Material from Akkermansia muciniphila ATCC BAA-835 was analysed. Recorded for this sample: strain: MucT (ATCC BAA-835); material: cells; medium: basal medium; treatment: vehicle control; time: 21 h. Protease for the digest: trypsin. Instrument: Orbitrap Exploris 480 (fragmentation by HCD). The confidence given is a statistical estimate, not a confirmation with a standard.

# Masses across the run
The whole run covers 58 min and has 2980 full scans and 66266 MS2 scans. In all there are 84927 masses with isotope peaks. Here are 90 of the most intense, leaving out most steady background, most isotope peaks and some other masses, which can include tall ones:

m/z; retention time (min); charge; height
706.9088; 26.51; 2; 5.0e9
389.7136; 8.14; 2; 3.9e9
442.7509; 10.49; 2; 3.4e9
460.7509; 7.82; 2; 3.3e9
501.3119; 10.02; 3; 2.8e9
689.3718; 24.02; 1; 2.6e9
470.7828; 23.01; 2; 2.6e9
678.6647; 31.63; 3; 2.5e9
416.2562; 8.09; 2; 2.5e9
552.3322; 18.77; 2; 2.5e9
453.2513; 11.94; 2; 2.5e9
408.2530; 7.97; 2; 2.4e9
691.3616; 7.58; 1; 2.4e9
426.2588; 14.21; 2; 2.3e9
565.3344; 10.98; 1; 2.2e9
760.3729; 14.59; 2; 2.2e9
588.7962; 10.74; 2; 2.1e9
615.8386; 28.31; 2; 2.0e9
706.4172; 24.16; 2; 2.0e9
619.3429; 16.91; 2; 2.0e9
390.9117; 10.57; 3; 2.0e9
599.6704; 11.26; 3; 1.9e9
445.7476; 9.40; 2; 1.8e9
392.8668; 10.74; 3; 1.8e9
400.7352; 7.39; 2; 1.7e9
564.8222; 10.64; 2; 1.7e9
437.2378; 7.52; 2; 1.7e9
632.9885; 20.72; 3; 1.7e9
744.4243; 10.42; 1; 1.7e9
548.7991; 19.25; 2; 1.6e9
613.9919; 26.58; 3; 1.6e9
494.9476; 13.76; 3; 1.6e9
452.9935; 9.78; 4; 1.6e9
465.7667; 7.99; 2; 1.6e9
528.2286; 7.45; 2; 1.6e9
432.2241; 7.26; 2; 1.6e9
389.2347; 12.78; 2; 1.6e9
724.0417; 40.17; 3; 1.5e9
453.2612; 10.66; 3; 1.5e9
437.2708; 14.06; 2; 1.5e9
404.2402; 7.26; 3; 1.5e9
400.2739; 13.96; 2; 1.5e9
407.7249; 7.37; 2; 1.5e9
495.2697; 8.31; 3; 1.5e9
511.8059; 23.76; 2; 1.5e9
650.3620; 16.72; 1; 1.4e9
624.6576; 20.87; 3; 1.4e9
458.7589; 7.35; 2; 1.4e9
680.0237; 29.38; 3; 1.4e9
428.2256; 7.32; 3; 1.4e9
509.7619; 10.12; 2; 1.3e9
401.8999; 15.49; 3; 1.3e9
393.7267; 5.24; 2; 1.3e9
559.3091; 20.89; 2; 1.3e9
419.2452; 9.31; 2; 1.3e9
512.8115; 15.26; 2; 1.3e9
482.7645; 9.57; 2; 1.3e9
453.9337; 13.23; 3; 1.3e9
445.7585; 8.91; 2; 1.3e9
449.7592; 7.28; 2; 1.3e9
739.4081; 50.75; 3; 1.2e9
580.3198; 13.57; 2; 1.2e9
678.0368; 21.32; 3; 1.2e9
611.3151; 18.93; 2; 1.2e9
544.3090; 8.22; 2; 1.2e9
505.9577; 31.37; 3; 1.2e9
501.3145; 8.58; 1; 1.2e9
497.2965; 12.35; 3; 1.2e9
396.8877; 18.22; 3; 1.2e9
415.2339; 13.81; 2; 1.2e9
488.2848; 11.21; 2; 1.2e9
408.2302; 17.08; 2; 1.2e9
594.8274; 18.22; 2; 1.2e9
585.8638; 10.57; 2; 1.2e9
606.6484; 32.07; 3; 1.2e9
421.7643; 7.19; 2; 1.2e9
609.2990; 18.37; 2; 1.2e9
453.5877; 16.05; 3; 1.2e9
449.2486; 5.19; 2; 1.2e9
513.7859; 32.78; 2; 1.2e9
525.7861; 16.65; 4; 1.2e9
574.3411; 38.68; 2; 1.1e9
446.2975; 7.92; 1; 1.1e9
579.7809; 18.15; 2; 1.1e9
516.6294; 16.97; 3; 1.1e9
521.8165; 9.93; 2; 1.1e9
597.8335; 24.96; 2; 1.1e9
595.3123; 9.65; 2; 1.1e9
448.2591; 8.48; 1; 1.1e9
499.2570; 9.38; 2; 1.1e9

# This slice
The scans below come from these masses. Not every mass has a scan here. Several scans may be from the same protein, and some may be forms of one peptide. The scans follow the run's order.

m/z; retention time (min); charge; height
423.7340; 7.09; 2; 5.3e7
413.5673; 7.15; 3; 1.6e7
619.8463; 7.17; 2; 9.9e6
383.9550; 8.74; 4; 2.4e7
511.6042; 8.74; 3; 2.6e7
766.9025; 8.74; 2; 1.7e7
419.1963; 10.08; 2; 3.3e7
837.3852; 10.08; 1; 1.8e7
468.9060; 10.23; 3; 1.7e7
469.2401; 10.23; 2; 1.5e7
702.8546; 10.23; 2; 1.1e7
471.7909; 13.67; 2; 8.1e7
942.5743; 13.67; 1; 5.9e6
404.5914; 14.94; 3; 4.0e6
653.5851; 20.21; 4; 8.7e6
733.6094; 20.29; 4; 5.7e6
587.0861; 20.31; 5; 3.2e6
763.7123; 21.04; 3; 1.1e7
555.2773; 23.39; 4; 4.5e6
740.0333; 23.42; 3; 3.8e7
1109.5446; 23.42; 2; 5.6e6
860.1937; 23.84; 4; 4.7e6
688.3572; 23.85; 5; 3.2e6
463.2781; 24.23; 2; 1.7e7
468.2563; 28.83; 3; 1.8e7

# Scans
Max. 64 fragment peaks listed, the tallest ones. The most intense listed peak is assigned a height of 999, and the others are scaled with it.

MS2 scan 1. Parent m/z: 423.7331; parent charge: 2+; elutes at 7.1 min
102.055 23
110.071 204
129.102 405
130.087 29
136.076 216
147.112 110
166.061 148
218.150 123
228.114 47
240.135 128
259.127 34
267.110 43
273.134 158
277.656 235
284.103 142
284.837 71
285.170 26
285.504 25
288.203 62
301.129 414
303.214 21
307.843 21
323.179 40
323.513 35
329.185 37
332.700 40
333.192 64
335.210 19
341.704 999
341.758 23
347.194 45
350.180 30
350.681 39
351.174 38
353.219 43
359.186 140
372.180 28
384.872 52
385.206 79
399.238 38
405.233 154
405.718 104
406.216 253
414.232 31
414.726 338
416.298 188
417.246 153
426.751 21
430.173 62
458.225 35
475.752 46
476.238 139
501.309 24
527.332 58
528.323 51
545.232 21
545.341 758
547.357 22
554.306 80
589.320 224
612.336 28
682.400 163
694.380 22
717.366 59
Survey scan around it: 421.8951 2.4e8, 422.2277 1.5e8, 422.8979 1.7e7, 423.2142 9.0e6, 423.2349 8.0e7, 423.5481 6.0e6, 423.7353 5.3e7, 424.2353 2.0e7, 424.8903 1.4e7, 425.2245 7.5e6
Candidates: {"EKIEEAK": "90%"}
Marked peaks: 129.10 [y1-H2O], 414.73 [p-H2O 2+], 589.32 [y5], 476.24 [y4], 240.14 [b2-H2O], 218.15 [y2], 147.11 [y1], 347.19 [y3], 353.22 [b3-H2O], 350.68 [b6 2+], 329.19 [y3-H2O], 458.23 [y4-H2O], 130.09 [y1-NH3], 102.06 [a1]

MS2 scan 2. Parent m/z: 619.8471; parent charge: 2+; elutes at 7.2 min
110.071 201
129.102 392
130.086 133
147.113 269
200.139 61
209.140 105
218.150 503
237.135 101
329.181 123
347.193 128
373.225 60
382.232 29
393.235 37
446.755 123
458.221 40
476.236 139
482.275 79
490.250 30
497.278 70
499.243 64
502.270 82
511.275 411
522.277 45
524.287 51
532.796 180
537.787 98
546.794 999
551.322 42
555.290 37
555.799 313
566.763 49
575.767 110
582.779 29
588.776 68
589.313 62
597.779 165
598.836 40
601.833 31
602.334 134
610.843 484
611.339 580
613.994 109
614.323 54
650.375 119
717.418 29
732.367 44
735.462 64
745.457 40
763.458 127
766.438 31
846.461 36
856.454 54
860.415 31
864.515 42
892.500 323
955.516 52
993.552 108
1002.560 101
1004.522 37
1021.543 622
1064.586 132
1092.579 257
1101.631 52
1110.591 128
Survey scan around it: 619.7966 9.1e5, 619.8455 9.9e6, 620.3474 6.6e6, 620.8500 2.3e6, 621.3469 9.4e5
Against scan 1, the neutral mass is about 392.23 Da heavier. The peaks in common include that scan's y1, y2, y3 and y4. Shifted by that mass, divided by the ion's charge: that scan's b6 2+ to 546.79 (b9 2+ here).
Candidates: {"HVREKIEEAK": "99%"}
Marked peaks: 546.79 [b9 2+], 1021.54 [b8], 611.34 [p-NH3 2+], 218.15 [y2], 610.84 [p-H2O 2+], 511.28 [b8 2+], 129.10 [y1-H2O], 892.50 [b7], 147.11 [y1], 1092.58 [b9], 110.07 [Imm-H], 476.24 [y4], 130.09 [y1-NH3], 1064.59 [a9], 347.19 [y3], 763.46 [b6], 446.76 [b7 2+], 329.18 [y3-H2O], 650.38 [b5], 993.55 [a8], 209.14 [a2], 1002.56 [y8], 237.14 [b2], 537.79 [b9-H2O 2+], 502.27 [b8-H2O 2+], 735.46 [a6], 200.14 [y2-H2O], 373.23 [b6-H2O 2+], 1101.63 [y9], 522.28 [b4], 551.32 [y9 2+], 458.22 [y4-H2O], 1004.52 [b8-NH3], 393.24 [b3], 846.46 [y7], 717.42 [y6], 382.23 [b6 2+]

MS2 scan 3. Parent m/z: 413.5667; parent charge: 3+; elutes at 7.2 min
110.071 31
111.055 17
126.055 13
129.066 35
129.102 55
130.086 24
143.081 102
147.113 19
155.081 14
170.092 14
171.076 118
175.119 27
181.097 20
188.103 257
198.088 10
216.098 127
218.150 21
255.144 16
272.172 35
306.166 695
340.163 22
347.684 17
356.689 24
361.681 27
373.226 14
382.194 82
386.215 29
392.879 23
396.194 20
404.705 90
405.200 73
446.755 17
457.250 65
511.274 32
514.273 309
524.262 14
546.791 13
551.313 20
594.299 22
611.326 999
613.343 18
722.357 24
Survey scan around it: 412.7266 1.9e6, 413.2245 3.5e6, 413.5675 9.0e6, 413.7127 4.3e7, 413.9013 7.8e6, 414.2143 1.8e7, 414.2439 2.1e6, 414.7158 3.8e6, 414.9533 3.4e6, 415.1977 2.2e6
Same neutral mass as scan 2, at another charge and at about the same time. The peaks in common include scan 2's b7 2+, b8 2+, b9 2+, y1, y2 and y9 2+.
Candidates: {"HVREKIEEAK": "90%"}
Marked peaks: 129.10 [y1-H2O], 511.27 [b8 2+], 110.07 [Imm-H], 130.09 [y1-NH3], 218.15 [y2], 551.31 [y9 2+], 147.11 [y1], 446.76 [b7 2+], 373.23 [b6-H2O 2+], 546.79 [b9 2+]
Probably mixed in: NTPGANPR (2+, m/z 413.71): 175.12 [y1], 216.10 [b2], 272.17 [y2], 386.22 [y3], 457.25 [y4], 514.27 [y5], 611.33 [y6]

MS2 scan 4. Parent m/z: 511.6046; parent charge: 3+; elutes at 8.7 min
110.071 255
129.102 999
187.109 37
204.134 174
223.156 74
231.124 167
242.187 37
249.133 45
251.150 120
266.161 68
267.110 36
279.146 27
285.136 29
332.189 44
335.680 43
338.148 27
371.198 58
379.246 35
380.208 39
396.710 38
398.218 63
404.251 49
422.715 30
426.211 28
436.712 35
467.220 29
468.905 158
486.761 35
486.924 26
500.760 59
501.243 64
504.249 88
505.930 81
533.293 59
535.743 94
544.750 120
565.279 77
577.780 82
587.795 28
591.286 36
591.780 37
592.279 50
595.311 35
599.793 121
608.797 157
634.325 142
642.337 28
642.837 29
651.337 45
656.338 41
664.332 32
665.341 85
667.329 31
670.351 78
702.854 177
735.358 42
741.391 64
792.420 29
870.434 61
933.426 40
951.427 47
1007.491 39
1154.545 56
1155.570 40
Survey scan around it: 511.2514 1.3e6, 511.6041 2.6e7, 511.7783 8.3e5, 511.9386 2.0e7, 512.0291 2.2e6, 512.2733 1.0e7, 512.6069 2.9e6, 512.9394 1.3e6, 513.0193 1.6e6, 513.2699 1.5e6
Candidates: {"KHLFHEAHESLKG": "99%"}
Marked peaks: 110.07 [Imm-H], 702.85 [y12 2+], 204.13 [y2], 468.91 [y12 3+], 608.80 [b10 2+], 634.33 [y11 2+], 599.79 [b10-H2O 2+], 251.15 [int HL], 504.25 [y9 2+], 665.34 [b11 2+], 577.78 [y10 2+], 505.93 [p-NH3 3+], 670.35 [y6], 565.28 [b9 2+], 223.16 [int HL-CO], 266.16 [b2], 741.39 [y7], 398.22 [int HLF], 870.43 [y8], 533.29 [y5], 500.76 [b8 2+], 371.20 [y7 2+], 404.25 [y4], 249.13 [b2-NH3], 332.19 [b5 2+], 335.68 [y6 2+], 656.34 [b11-H2O 2+], 1007.49 [y9], 396.71 [b6 2+], 187.11 [y2-NH3], 242.19 [int LK], 267.11 [int HE], 379.25 [b3], 792.42 [b6], 285.14 [int FH], 338.15 [int HEA]

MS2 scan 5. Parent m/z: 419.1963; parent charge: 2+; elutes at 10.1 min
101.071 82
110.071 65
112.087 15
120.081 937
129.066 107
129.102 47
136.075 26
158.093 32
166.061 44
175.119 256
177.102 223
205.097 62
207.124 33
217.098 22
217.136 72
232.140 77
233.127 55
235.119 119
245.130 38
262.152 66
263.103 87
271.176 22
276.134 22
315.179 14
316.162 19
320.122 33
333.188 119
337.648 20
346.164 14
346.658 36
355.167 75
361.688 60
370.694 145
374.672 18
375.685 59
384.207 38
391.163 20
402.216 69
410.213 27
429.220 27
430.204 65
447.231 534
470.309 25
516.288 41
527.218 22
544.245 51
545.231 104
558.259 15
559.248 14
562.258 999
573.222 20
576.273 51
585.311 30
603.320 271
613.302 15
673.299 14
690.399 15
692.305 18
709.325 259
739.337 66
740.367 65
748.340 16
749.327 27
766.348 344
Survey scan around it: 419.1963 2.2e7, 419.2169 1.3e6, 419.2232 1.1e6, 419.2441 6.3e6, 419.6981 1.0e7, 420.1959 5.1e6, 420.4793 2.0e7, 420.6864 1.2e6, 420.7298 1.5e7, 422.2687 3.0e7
Candidates: {"AGFDNTGR": "99%"}
Marked peaks: 562.26 [y5], 120.08 [Imm-F], 447.23 [y4], 766.35 [y7], 709.33 [y6], 175.12 [y1], 177.10 [int GF-CO], 333.19 [y3], 129.07 [b2], 545.23 [y5-NH3], 263.10 [int FD], 101.07 [a2], 232.14 [y2], 355.17 [y6 2+], 430.20 [y4-NH3], 205.10 [int GF], 544.25 [y5-H2O], 346.66 [y6-NH3 2+], 320.12 [int GFD], 158.09 [y1-NH3], 749.33 [y7-NH3], 429.22 [y4-H2O], 276.13 [b3], 391.16 [b4], 316.16 [y3-NH3], 374.67 [y7-H2O 2+], 692.31 [y6-NH3], 748.34 [y7-H2O], 112.09 [Imm-R-NH3], 315.18 [y3-H2O], 346.16 [y6-H2O 2+]

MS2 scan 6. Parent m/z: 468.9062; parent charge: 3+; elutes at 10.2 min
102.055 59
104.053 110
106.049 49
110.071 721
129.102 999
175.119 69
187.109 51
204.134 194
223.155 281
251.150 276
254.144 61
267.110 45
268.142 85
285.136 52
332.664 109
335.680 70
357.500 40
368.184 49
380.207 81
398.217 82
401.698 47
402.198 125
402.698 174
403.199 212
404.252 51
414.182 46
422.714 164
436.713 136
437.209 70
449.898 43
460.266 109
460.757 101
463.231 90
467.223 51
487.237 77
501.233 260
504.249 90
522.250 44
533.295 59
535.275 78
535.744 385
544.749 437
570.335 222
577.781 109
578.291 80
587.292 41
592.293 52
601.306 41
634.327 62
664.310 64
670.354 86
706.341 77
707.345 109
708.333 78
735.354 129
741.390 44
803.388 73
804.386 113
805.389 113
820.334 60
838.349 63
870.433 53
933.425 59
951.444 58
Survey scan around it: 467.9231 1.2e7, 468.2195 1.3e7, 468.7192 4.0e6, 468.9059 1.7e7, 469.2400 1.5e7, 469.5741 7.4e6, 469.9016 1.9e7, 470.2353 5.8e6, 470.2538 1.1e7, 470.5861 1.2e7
Against scan 4, the neutral mass is about 128.10 Da lighter. The peaks in common include that scan's y5, y6, y6 2+, y7, y8, y9 2+, y10 2+ and y11 2+. Moved by the same mass, divided by the ion's charge: that scan's b3 to 251.15 (b2 here), b5 2+ to 268.14 (b4 2+ here), b6 to 664.31 (b5 here), b6 2+ to 332.66 (b5 2+ here), b8 2+ to 436.71 (b7 2+ here).
Candidates: {"HLFHEAHESLKG": "99%"}
Marked peaks: 110.07 [Imm-H], 544.75 [b9 2+], 535.74 [b9-H2O 2+], 223.16 [a2], 251.15 [b2], 501.23 [b8 2+], 204.13 [y2], 436.71 [b7 2+], 735.35 [b6], 577.78 [y10 2+], 332.66 [b5 2+], 504.25 [y9 2+], 463.23 [p-NH3 3+], 670.35 [y6], 268.14 [b4 2+], 398.22 [b3], 380.21 [b3-H2O], 535.28 [b4], 335.68 [y6 2+], 664.31 [b5], 634.33 [y11 2+], 102.06 [Imm-E], 533.30 [y5], 870.43 [y8], 285.14 [int FH], 592.29 [b10-H2O 2+], 467.22 [int HESL], 404.25 [y4], 187.11 [y2-NH3], 368.18 [b6 2+], 267.11 [int HE], 741.39 [y7]

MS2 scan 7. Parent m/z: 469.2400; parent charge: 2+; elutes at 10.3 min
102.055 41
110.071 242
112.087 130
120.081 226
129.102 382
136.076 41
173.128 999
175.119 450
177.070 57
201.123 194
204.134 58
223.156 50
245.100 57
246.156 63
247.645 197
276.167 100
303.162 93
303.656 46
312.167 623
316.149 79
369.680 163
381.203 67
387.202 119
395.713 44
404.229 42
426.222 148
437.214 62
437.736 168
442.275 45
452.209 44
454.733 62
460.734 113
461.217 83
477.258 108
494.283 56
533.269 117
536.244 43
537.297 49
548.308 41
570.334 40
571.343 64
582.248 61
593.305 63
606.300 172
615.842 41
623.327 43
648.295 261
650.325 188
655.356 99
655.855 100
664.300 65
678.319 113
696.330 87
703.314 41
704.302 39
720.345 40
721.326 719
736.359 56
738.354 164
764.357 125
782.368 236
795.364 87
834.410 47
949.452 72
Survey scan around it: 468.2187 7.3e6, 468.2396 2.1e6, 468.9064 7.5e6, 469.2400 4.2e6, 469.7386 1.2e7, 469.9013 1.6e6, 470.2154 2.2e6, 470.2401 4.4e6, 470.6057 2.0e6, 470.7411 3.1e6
Candidates: {"KAGFENSGK": "30%", "anything else": "70%"}
Marked peaks: 721.33 [y7-NH3], 129.10 [y1-H2O], 120.08 [Imm-F], 738.35 [y7], 369.68 [y7 2+], 387.20 [b4-NH3], 533.27 [b5], 460.73 [p-NH3 2+], 664.30 [y6-NH3], 204.13 [y2], 404.23 [b4], 102.06 [Imm-E], 720.35 [y7-H2O]

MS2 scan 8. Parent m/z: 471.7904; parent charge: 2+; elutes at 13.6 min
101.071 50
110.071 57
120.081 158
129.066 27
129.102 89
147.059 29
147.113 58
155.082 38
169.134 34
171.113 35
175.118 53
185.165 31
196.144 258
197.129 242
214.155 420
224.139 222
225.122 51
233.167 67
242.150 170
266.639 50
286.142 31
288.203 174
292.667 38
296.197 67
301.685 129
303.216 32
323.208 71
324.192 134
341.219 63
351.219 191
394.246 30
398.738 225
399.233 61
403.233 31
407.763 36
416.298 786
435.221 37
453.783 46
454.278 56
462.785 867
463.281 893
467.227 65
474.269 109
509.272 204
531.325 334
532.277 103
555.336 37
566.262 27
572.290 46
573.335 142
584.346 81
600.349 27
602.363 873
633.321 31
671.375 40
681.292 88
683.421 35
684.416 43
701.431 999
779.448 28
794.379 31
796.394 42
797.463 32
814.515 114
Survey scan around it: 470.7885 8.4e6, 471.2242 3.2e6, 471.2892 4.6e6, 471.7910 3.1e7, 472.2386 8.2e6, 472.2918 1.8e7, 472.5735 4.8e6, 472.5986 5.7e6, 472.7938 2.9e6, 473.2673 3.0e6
Candidates: {"QLVADLRK": "99%"}
Marked peaks: 701.43 [y6], 463.28 [p-NH3 2+], 602.36 [y5], 462.79 [p-H2O 2+], 416.30 [y3], 214.16 [a2], 531.33 [y4], 398.74 [b7 2+], 224.14 [b2-H2O], 509.27 [b5-H2O], 351.22 [y6 2+], 242.15 [b2], 324.19 [b3-NH3], 301.69 [y5 2+], 814.52 [y7], 129.10 [y1-H2O], 323.21 [b3-H2O], 341.22 [b3], 147.11 [y1], 225.12 [b2-NH3], 101.07 [a1], 407.76 [y7 2+], 171.11 [int VA], 683.42 [y6-H2O], 303.22 [y2], 286.14 [int VAD], 394.25 [b4-H2O], 779.45 [b7-NH3]

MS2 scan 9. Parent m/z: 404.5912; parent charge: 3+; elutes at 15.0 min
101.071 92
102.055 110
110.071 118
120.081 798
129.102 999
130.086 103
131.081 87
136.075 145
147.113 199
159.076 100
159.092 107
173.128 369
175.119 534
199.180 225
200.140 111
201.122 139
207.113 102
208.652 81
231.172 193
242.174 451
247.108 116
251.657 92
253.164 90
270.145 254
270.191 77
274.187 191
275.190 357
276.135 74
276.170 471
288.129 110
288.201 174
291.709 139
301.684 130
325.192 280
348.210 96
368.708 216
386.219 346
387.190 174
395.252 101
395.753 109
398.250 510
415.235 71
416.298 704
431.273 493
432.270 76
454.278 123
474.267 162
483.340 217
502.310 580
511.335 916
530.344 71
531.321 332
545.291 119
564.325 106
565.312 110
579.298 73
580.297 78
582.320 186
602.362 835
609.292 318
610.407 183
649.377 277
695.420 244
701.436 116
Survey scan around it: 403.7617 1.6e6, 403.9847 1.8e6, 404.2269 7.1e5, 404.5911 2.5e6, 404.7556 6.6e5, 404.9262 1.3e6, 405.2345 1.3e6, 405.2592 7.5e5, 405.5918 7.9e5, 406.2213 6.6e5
Against scan 8, the neutral mass is about 269.19 Da heavier. The peaks in common include scan 8's y1, y3, y4, y5, y5 2+ and y6. Moved by the same mass: scan 8's b2 to 511.34 (b4 here), b3 to 610.41 (b5 here).
Candidates: {"IRQLVADLRK": "99%"}
Marked peaks: 129.10 [y1-H2O], 511.34 [b4], 602.36 [y5], 416.30 [y3], 398.25 [b3], 531.32 [y4], 483.34 [a4], 147.11 [y1], 610.41 [b5], 301.68 [y5 2+], 701.44 [y6], 200.14 [y3-NH3 2+], 130.09 [y1-NH3], 101.07 [Imm-Q], 253.16 [b2-NH3], 208.65 [y3 2+], 270.19 [b2]

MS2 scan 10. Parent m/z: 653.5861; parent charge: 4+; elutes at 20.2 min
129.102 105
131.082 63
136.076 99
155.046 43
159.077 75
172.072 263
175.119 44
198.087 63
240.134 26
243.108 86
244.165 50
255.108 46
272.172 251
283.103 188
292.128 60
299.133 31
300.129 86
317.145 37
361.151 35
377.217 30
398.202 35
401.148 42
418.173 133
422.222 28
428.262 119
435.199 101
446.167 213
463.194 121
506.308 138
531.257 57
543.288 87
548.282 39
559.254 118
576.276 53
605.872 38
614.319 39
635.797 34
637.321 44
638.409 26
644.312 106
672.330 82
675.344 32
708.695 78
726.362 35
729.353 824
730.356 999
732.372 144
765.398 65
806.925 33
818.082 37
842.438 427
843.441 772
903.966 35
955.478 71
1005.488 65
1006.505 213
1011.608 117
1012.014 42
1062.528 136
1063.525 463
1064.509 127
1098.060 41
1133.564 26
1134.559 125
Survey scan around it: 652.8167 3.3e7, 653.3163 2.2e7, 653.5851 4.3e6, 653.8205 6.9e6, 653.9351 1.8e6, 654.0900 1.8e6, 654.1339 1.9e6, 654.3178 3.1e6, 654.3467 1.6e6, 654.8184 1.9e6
Candidates: {"ASGTVATICGHDGDDAKPYLVKHVR isolated at M+1": "99%"}
Marked peaks: 732.37 [y20 3+], 506.31 [y8 2+], 1062.53 [y19 2+], 1011.61 [y8], 136.08 [Imm-Y], 708.70 [y19 3+], 159.08 [b2], 955.48 [y17 2+], 765.40 [y21 3+], 131.08 [a2], 198.09 [b3-H2O], 175.12 [y1], 637.32 [y17 3+], 1012.01 [y18 2+], 1098.06 [y20 2+], 605.87 [y10 2+], 317.15 [b4], 818.08 [y23 3+], 398.20 [b5-H2O], 903.97 [y16 2+], 806.93 [y14 2+], 299.13 [b4-H2O], 638.41 [y5]

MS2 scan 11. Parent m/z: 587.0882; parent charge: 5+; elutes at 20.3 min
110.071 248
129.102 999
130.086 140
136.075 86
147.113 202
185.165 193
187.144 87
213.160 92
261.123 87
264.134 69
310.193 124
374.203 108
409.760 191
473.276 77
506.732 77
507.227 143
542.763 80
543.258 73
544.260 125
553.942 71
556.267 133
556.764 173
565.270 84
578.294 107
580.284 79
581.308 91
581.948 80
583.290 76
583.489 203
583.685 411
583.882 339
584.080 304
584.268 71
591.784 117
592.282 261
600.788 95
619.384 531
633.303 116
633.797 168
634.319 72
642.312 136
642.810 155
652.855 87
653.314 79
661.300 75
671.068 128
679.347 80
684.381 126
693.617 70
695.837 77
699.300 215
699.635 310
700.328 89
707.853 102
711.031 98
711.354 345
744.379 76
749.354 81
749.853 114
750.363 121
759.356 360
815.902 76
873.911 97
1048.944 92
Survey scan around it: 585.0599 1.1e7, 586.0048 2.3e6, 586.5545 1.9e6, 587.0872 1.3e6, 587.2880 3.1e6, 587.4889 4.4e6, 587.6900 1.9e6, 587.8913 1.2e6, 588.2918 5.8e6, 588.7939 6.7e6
Candidates: {"QYEHRASGTVATICGHDGDDAKPYLVK": "90%"}
Marked peaks: 129.10 [y1-H2O], 619.38 [y5], 583.69 [p-NH3 5+], 759.36 [b14 2+], 583.88 [p-NH3 5+ isotope], 584.08 [p-NH3 5+ 2nd isotope], 592.28 [b11-NH3 2+], 110.07 [Imm-H], 583.49 [p-H2O 5+], 147.11 [y1], 185.17 [int LV-CO], 409.76 [y7 2+], 556.76 [b10-NH3 2+], 642.81 [b12-NH3 2+], 507.23 [b9-NH3 2+], 130.09 [y1-NH3], 642.31 [b12-H2O 2+], 556.27 [b10-H2O 2+], 544.26 [y15 3+], 310.19 [y5 2+], 750.36 [b14-H2O 2+], 591.78 [b11-H2O 2+], 707.85 [b13 2+], 600.79 [b11 2+], 1048.94 [b20-NH3 2+], 213.16 [int LV], 261.12 [int PY], 136.08 [Imm-Y], 565.27 [b10 2+], 679.35 [y12 2+], 506.73 [b9-H2O 2+], 473.28 [int PYLV], 815.90 [y15 2+], 264.13 [a2]

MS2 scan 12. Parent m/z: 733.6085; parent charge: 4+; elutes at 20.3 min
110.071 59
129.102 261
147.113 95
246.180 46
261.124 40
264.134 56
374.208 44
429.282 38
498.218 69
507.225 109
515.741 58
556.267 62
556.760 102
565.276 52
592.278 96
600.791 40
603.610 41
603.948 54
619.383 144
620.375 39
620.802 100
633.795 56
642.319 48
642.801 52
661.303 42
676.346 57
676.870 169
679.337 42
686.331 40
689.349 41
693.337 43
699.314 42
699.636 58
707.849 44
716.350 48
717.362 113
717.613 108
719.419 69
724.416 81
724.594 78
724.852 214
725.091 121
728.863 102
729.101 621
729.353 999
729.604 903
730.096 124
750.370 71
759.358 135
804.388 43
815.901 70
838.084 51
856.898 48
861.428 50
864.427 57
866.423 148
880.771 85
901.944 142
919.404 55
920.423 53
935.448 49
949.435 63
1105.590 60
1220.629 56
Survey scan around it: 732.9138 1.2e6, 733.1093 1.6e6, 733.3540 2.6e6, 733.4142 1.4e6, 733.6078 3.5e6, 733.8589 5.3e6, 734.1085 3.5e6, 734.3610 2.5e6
The same neutral mass as scan 11, at another charge and at about the same time. Shared peaks include that scan's b10 2+, b11 2+, b13 2+, b14 2+, y1, y5, y12 2+ and y15 2+.
Candidates: {"QYEHRASGTVATICGHDGDDAKPYLVK": "99%"}
Marked peaks: 729.35 [p-NH3 4+], 729.60 [p-NH3 4+ isotope], 729.10 [p-H2O 4+], 129.10 [y1-H2O], 866.42 [y16 2+], 619.38 [y5], 901.94 [y17 2+], 759.36 [b14 2+], 507.23 [b9-NH3 2+], 556.76 [b10-NH3 2+], 592.28 [b11-NH3 2+], 147.11 [y1], 880.77 [y25 3+], 750.37 [b14-H2O 2+], 815.90 [y15 2+], 556.27 [b10-H2O 2+], 1105.59 [y10], 110.07 [Imm-H], 515.74 [b9 2+], 1220.63 [y11], 264.13 [a2], 642.80 [b12-NH3 2+], 565.28 [b10 2+], 642.32 [b12-H2O 2+], 716.35 [y21 3+], 246.18 [y2], 707.85 [b13 2+], 374.21 [int PYL], 679.34 [y12 2+], 600.79 [b11 2+], 261.12 [int PY]

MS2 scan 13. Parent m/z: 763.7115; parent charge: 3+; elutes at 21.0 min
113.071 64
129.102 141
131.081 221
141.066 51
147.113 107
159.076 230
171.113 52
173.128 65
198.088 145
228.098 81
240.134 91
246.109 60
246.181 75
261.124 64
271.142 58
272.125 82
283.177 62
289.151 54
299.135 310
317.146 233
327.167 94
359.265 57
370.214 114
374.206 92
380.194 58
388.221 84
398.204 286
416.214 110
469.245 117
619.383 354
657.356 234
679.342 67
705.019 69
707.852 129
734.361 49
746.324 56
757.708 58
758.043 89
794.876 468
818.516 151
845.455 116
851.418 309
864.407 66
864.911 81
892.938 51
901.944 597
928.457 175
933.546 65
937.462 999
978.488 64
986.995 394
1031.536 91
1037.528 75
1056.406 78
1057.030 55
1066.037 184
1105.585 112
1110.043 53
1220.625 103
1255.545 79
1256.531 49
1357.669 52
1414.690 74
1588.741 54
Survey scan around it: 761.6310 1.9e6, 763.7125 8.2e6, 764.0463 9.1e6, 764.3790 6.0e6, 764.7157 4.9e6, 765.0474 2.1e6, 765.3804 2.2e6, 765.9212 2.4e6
Against scan 11, this peptide measures about 642.29 Da lighter. The peaks in common include that scan's y1, y5 and y12 2+.
Candidates: {"ASGTVATIC(+71.04)GHDGDDAKPYLVK": "90%"}
Marked peaks: 937.46 [y17 2+], 901.94 [y16 2+], 794.88 [y14 2+], 987.00 [y18 2+], 619.38 [y5], 299.14 [b4-H2O], 851.42 [y15 2+], 398.20 [b5-H2O], 317.15 [b4], 159.08 [b2], 131.08 [a2], 1066.04 [y20 2+], 928.46 [y17-H2O 2+], 818.52 [y7], 198.09 [b3-H2O], 129.10 [y1-H2O], 707.85 [y13 2+], 469.25 [b6-H2O], 1105.59 [y10], 416.21 [b5], 147.11 [y1], 1220.63 [y11], 374.21 [int PYL], 1031.54 [y9-NH3], 758.04 [p-NH3 3+], 388.22 [a5], 228.10 [int SGT-H2O], 1037.53 [y19 2+], 246.18 [y2], 1414.69 [y13], 679.34 [y12 2+], 933.55 [y8], 261.12 [int PY], 978.49 [y18-NH3 2+], 246.11 [int SGT], 757.71 [p-H2O 3+], 359.27 [y3], 1057.03 [y20-H2O 2+], 289.15 [a4], 1588.74 [y14], 171.11 [int VA], 1357.67 [y12], 141.07 [b2-H2O], 892.94 [y16-H2O 2+]

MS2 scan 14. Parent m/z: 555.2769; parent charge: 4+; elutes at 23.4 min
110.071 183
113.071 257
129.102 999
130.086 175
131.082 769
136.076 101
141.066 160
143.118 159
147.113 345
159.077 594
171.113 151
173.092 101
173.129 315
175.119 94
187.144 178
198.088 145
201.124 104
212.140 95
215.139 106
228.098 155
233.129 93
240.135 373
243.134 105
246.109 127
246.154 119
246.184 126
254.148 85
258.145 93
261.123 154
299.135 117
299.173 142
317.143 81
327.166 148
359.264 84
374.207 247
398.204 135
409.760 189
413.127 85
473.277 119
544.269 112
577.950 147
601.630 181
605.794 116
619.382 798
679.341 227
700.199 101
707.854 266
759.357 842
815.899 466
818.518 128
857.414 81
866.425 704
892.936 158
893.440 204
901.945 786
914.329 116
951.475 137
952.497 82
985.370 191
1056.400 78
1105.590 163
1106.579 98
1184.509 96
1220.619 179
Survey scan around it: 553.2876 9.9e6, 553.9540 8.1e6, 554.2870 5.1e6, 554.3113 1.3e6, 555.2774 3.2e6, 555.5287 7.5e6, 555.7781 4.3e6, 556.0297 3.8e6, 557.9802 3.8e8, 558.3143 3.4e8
Against scan 13, this peptide measures about 71.03 Da lighter. Recurring here: that scan's y2, y3, y5, y7, y10, y11, y12 2+ and y13 2+. Moved by the same mass, divided by the ion's charge: that scan's y14 2+ to 759.36, y15 2+ to 815.90, y16 2+ to 866.43, y17 2+ to 901.95, y18 2+ to 951.48.
Candidates: {"ASGTVATICGHDGDDAKPYLVK": "99%"}
Marked peaks: 129.10 [y1-H2O], 759.36 [y14 2+], 619.38 [y5], 901.95 [y17 2+], 131.08 [a2], 866.43 [y16 2+], 159.08 [b2], 815.90 [y15 2+], 240.14 [int GTV-H2O], 147.11 [y1], 173.13 [int TV-CO], 707.85 [y13 2+], 374.21 [int PYL], 679.34 [y12 2+], 893.44 [y17-H2O 2+ isotope], 409.76 [y7 2+], 110.07 [Imm-H], 601.63 [y17 3+], 1220.62 [y11], 187.14 [int TI-CO], 130.09 [y1-NH3], 1105.59 [y10], 141.07 [b2-H2O], 143.12 [int VA-CO], 892.94 [y17-H2O 2+], 228.10 [int SGT-H2O], 261.12 [int PY], 171.11 [int VA], 577.95 [y16 3+], 198.09 [b3-H2O], 951.48 [y18 2+], 398.20 [b5-H2O], 818.52 [y7], 246.11 [int SGT], 246.18 [y2], 473.28 [int PYLV], 299.14 [b4-H2O], 544.27 [y15 3+], 215.14 [int TI], 201.12 [int TV], 173.09 [int AT], 136.08 [Imm-Y], 258.15 [int GTV], 233.13 [int PY-CO], 413.13 [int CGHD], 359.26 [y3], 317.14 [b4], 857.41 [y16-H2O 2+]

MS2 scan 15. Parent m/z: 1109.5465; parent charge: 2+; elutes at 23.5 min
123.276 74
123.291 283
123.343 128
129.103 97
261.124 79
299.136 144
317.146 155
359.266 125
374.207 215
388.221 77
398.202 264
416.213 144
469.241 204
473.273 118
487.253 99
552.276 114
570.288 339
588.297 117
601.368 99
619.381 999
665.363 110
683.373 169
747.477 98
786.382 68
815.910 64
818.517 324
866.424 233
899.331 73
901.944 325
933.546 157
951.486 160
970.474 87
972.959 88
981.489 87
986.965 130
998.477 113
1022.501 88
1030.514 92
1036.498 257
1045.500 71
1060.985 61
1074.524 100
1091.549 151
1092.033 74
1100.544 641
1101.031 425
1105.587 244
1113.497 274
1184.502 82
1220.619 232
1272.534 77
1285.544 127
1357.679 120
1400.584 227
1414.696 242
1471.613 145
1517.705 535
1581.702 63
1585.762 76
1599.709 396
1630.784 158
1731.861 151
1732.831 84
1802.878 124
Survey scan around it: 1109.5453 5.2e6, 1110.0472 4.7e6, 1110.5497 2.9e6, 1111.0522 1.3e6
Same neutral mass as scan 14, at another charge and at about the same time. The peaks in common include that scan's y5, y7, y10, y11, y15 2+, y16 2+, y17 2+ and y18 2+.
Candidates: {"ASGTVATICGHDGDDAKPYLVK": "99%"}
Marked peaks: 619.38 [y5], 1100.54 [p-H2O 2+], 1517.71 [y14], 1101.03 [p-NH3 2+], 1599.71 [b17], 570.29 [b7-H2O], 901.94 [y17 2+], 818.52 [y7], 1113.50 [b12], 398.20 [b5-H2O], 1036.50 [b21 2+], 1105.59 [y10], 1414.70 [y13], 866.42 [y16 2+], 1220.62 [y11], 1400.58 [b15], 374.21 [int PYL], 469.24 [b6-H2O], 683.37 [b8-H2O], 951.49 [y18 2+], 1630.78 [y15], 933.55 [y8], 317.15 [b4], 1731.86 [y16], 1471.61 [b16], 299.14 [b4-H2O], 416.21 [b5], 986.97 [b20 2+], 1285.54 [b14], 359.27 [y3], 1802.88 [y17], 1357.68 [y12], 588.30 [b7], 998.48 [b11], 487.25 [b6], 747.48 [y6], 129.10 [y1-H2O], 1030.51 [y20 2+], 970.47 [a11], 261.12 [int PY], 388.22 [a5], 786.38 [b9-H2O], 815.91 [y15 2+], 1581.70 [b17-H2O]

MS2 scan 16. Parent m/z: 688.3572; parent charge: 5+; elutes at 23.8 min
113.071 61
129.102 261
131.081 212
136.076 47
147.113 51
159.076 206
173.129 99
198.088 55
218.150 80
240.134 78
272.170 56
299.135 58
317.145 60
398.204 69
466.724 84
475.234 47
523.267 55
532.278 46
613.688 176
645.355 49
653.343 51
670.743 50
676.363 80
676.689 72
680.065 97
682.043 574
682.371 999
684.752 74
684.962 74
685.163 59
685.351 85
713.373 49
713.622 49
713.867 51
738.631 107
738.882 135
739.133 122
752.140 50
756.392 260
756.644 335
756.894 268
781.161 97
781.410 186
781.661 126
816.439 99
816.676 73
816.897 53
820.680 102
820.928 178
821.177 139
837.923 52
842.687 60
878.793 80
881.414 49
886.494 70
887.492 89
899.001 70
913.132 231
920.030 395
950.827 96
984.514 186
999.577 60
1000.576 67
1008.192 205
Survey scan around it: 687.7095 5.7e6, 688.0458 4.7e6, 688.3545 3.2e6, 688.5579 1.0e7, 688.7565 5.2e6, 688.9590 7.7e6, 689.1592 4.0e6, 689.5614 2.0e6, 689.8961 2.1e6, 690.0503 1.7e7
Against scan 14, the neutral mass is about 1219.67 Da heavier. The peaks in common include scan 14's b2, b4 and y1. Shifted by that mass, divided by the ion's charge: scan 14's y15 3+ to 950.83 (y25 3+ here), y16 3+ to 984.51 (y26 3+ here), y17 3+ to 1008.19 (y27 3+ here).
Candidates: {"ASGTVATICGHDGDDAKPYLVKHVREKIEEAK": "90%"}
Marked peaks: 920.03 [y15 2+], 129.10 [y1-H2O], 913.13 [y24 3+], 131.08 [a2], 159.08 [b2], 1008.19 [y27 3+], 984.51 [y26 3+], 613.69 [y15 3+], 680.07 [y17 3+], 950.83 [y25 3+], 218.15 [y2], 878.79 [y23 3+], 684.75 [p-H2O 5+], 398.20 [b5-H2O], 317.15 [b4], 299.14 [b4-H2O], 198.09 [b3-H2O], 147.11 [y1], 136.08 [Imm-Y]

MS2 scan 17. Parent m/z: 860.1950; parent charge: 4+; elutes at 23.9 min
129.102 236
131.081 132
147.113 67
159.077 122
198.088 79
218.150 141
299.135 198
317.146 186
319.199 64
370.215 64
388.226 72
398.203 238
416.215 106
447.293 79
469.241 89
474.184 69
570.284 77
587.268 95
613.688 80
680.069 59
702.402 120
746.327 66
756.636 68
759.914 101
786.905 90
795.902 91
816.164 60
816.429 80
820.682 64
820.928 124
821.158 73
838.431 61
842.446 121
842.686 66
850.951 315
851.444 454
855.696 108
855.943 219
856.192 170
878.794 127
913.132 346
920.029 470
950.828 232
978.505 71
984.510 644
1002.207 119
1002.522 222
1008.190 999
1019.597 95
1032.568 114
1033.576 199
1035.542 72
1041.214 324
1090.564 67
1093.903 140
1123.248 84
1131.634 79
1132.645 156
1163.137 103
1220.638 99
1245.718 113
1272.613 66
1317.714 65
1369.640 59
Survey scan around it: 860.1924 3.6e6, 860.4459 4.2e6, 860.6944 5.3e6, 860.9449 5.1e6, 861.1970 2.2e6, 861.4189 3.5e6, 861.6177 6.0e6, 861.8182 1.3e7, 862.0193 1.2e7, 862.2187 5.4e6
The same neutral mass as scan 16, in a different charge state and at about the same time. Shared peaks include that scan's y15 2+, y15 3+, y17 3+, y23 3+, y24 3+, y25 3+, y26 3+ and y27 3+.
Candidates: {"ASGTVATICGHDGDDAKPYLVKHVREKIEEAK": "90%"}
Marked peaks: 1008.19 [y27 3+], 984.51 [y26 3+], 920.03 [y15 2+], 913.13 [y24 3+], 1041.21 [y28 3+], 398.20 [b5-H2O], 129.10 [y1-H2O], 950.83 [y25 3+], 855.94 [p-NH3 4+], 299.14 [b4-H2O], 317.15 [b4], 856.19 [p-NH3 4+ isotope], 218.15 [y2], 1093.90 [y30 3+], 131.08 [a2], 878.79 [y23 3+], 820.93 [y30 4+ isotope], 159.08 [b2], 855.70 [p-H2O 4+], 416.22 [b5], 1163.14 [y20 2+], 1220.64 [y21 2+], 1019.60 [y17 2+], 469.24 [b6-H2O], 613.69 [y15 3+], 198.09 [b3-H2O], 570.28 [b7-H2O], 147.11 [y1], 820.68 [y30 4+], 680.07 [y17 3+]

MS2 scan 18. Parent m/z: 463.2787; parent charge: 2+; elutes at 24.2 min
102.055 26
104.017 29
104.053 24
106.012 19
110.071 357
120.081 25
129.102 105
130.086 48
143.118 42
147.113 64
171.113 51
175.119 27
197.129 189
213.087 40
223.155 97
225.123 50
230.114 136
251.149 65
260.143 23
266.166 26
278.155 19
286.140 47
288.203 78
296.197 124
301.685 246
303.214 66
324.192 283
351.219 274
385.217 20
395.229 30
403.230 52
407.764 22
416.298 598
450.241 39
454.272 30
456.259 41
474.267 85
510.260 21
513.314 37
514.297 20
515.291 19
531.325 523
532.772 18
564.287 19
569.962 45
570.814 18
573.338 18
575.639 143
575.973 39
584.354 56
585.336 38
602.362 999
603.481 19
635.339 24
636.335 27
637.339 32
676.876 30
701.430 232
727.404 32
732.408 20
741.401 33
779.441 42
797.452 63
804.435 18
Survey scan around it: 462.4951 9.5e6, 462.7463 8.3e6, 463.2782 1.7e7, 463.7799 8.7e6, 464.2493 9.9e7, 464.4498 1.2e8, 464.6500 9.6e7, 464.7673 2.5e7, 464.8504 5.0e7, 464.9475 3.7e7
Compared with scan 8, the neutral mass is about 17.02 Da lighter. Shared peaks include scan 8's y2, y3, y4, y5, y5 2+, y6, y6 2+ and y7 2+. Shifted by that mass: that scan's b2 to 225.12, b3 to 324.19.
Candidates: {"(-17.03)-QLVADLRK": "99%"}
Marked peaks: 602.36 [y5], 416.30 [y3], 531.33 [y4], 324.19 [b3], 351.22 [y6 2+], 301.69 [y5 2+], 701.43 [y6], 197.13 [a2], 296.20 [a3], 129.10 [y1-H2O], 303.21 [y2], 147.11 [y1], 584.35 [y5-H2O], 171.11 [int VA], 225.12 [b2], 130.09 [y1-NH3], 286.14 [int VAD], 779.44 [b7], 143.12 [int VA-CO], 456.26 [int ADLR], 585.34 [y5-NH3], 513.31 [y4-H2O], 395.23 [b4], 454.27 [p-H2O 2+], 266.17 [y4 2+], 407.76 [y7 2+], 510.26 [b5], 385.22 [int DLR], 514.30 [y4-NH3]

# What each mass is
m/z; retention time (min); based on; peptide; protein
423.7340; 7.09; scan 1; EKIEEAK; Type II toxin-antitoxin system HicA family toxin (B2UKR3)
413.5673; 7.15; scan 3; HVREKIEEAK; Type II toxin-antitoxin system HicA family toxin (B2UKR3)
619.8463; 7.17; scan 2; HVREKIEEAK; Type II toxin-antitoxin system HicA family toxin (B2UKR3)
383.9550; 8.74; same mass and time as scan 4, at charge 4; KHLFHEAHESLKG; Transporter, hydrophobe/amphiphile efflux-1 (HAE1) family (B2UP81)
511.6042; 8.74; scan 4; KHLFHEAHESLKG; Transporter, hydrophobe/amphiphile efflux-1 (HAE1) family (B2UP81)
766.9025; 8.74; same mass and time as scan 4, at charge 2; KHLFHEAHESLKG; Transporter, hydrophobe/amphiphile efflux-1 (HAE1) family (B2UP81)
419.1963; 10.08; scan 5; AGFDNTGR; Type II toxin-antitoxin system HicA family toxin (B2UKR3)
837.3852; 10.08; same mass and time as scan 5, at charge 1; AGFDNTGR; Type II toxin-antitoxin system HicA family toxin (B2UKR3)
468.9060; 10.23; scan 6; HLFHEAHESLKG; Transporter, hydrophobe/amphiphile efflux-1 (HAE1) family (B2UP81)
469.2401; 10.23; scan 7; KAGFENSGK (only a guess); a variant or close relative of Type II toxin-antitoxin system HicA family toxin (B2UKR3), if the peptide is right
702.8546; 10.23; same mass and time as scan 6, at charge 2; HLFHEAHESLKG; Transporter, hydrophobe/amphiphile efflux-1 (HAE1) family (B2UP81)
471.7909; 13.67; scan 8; QLVADLRK; Type II toxin-antitoxin system HicA family toxin (B2UKR3)
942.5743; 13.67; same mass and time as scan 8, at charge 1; QLVADLRK; Type II toxin-antitoxin system HicA family toxin (B2UKR3)
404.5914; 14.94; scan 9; IRQLVADLRK; Type II toxin-antitoxin system HicA family toxin (B2UKR3)
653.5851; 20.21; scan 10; ASGTVATICGHDGDDAKPYLVKHVR isolated at M+1; Type II toxin-antitoxin system HicA family toxin (B2UKR3)
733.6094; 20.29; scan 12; QYEHRASGTVATICGHDGDDAKPYLVK; Type II toxin-antitoxin system HicA family toxin (B2UKR3)
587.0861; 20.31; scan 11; QYEHRASGTVATICGHDGDDAKPYLVK; Type II toxin-antitoxin system HicA family toxin (B2UKR3)
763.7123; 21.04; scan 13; ASGTVATIC(+71.04)GHDGDDAKPYLVK; Type II toxin-antitoxin system HicA family toxin (B2UKR3)
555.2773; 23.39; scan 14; ASGTVATICGHDGDDAKPYLVK; Type II toxin-antitoxin system HicA family toxin (B2UKR3)
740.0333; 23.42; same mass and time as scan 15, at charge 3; ASGTVATICGHDGDDAKPYLVK; Type II toxin-antitoxin system HicA family toxin (B2UKR3)
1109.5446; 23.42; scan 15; ASGTVATICGHDGDDAKPYLVK; Type II toxin-antitoxin system HicA family toxin (B2UKR3)
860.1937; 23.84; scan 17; ASGTVATICGHDGDDAKPYLVKHVREKIEEAK; Type II toxin-antitoxin system HicA family toxin (B2UKR3)
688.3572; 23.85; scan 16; ASGTVATICGHDGDDAKPYLVKHVREKIEEAK; Type II toxin-antitoxin system HicA family toxin (B2UKR3)
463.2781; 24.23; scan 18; (-17.03)-QLVADLRK; Type II toxin-antitoxin system HicA family toxin (B2UKR3)
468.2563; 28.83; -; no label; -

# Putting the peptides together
- Scans 1, 2, 3, 5, 8, 9, 10, 11, 12, 13, 14, 15, 16, 17 and 18: 9 peptides of Type II toxin-antitoxin system HicA family toxin (Amuc_1362, B2UKR3). These scans cover residues 5-22 and 29-65 of its 69 residues. Scan 7 may belong here too.
- Scans 4 and 6: 2 peptides of Transporter, hydrophobe/amphiphile efflux-1 (HAE1) family (Amuc_2042, B2UP81). These scans cover residues 1059-1071 of its 1071 residues.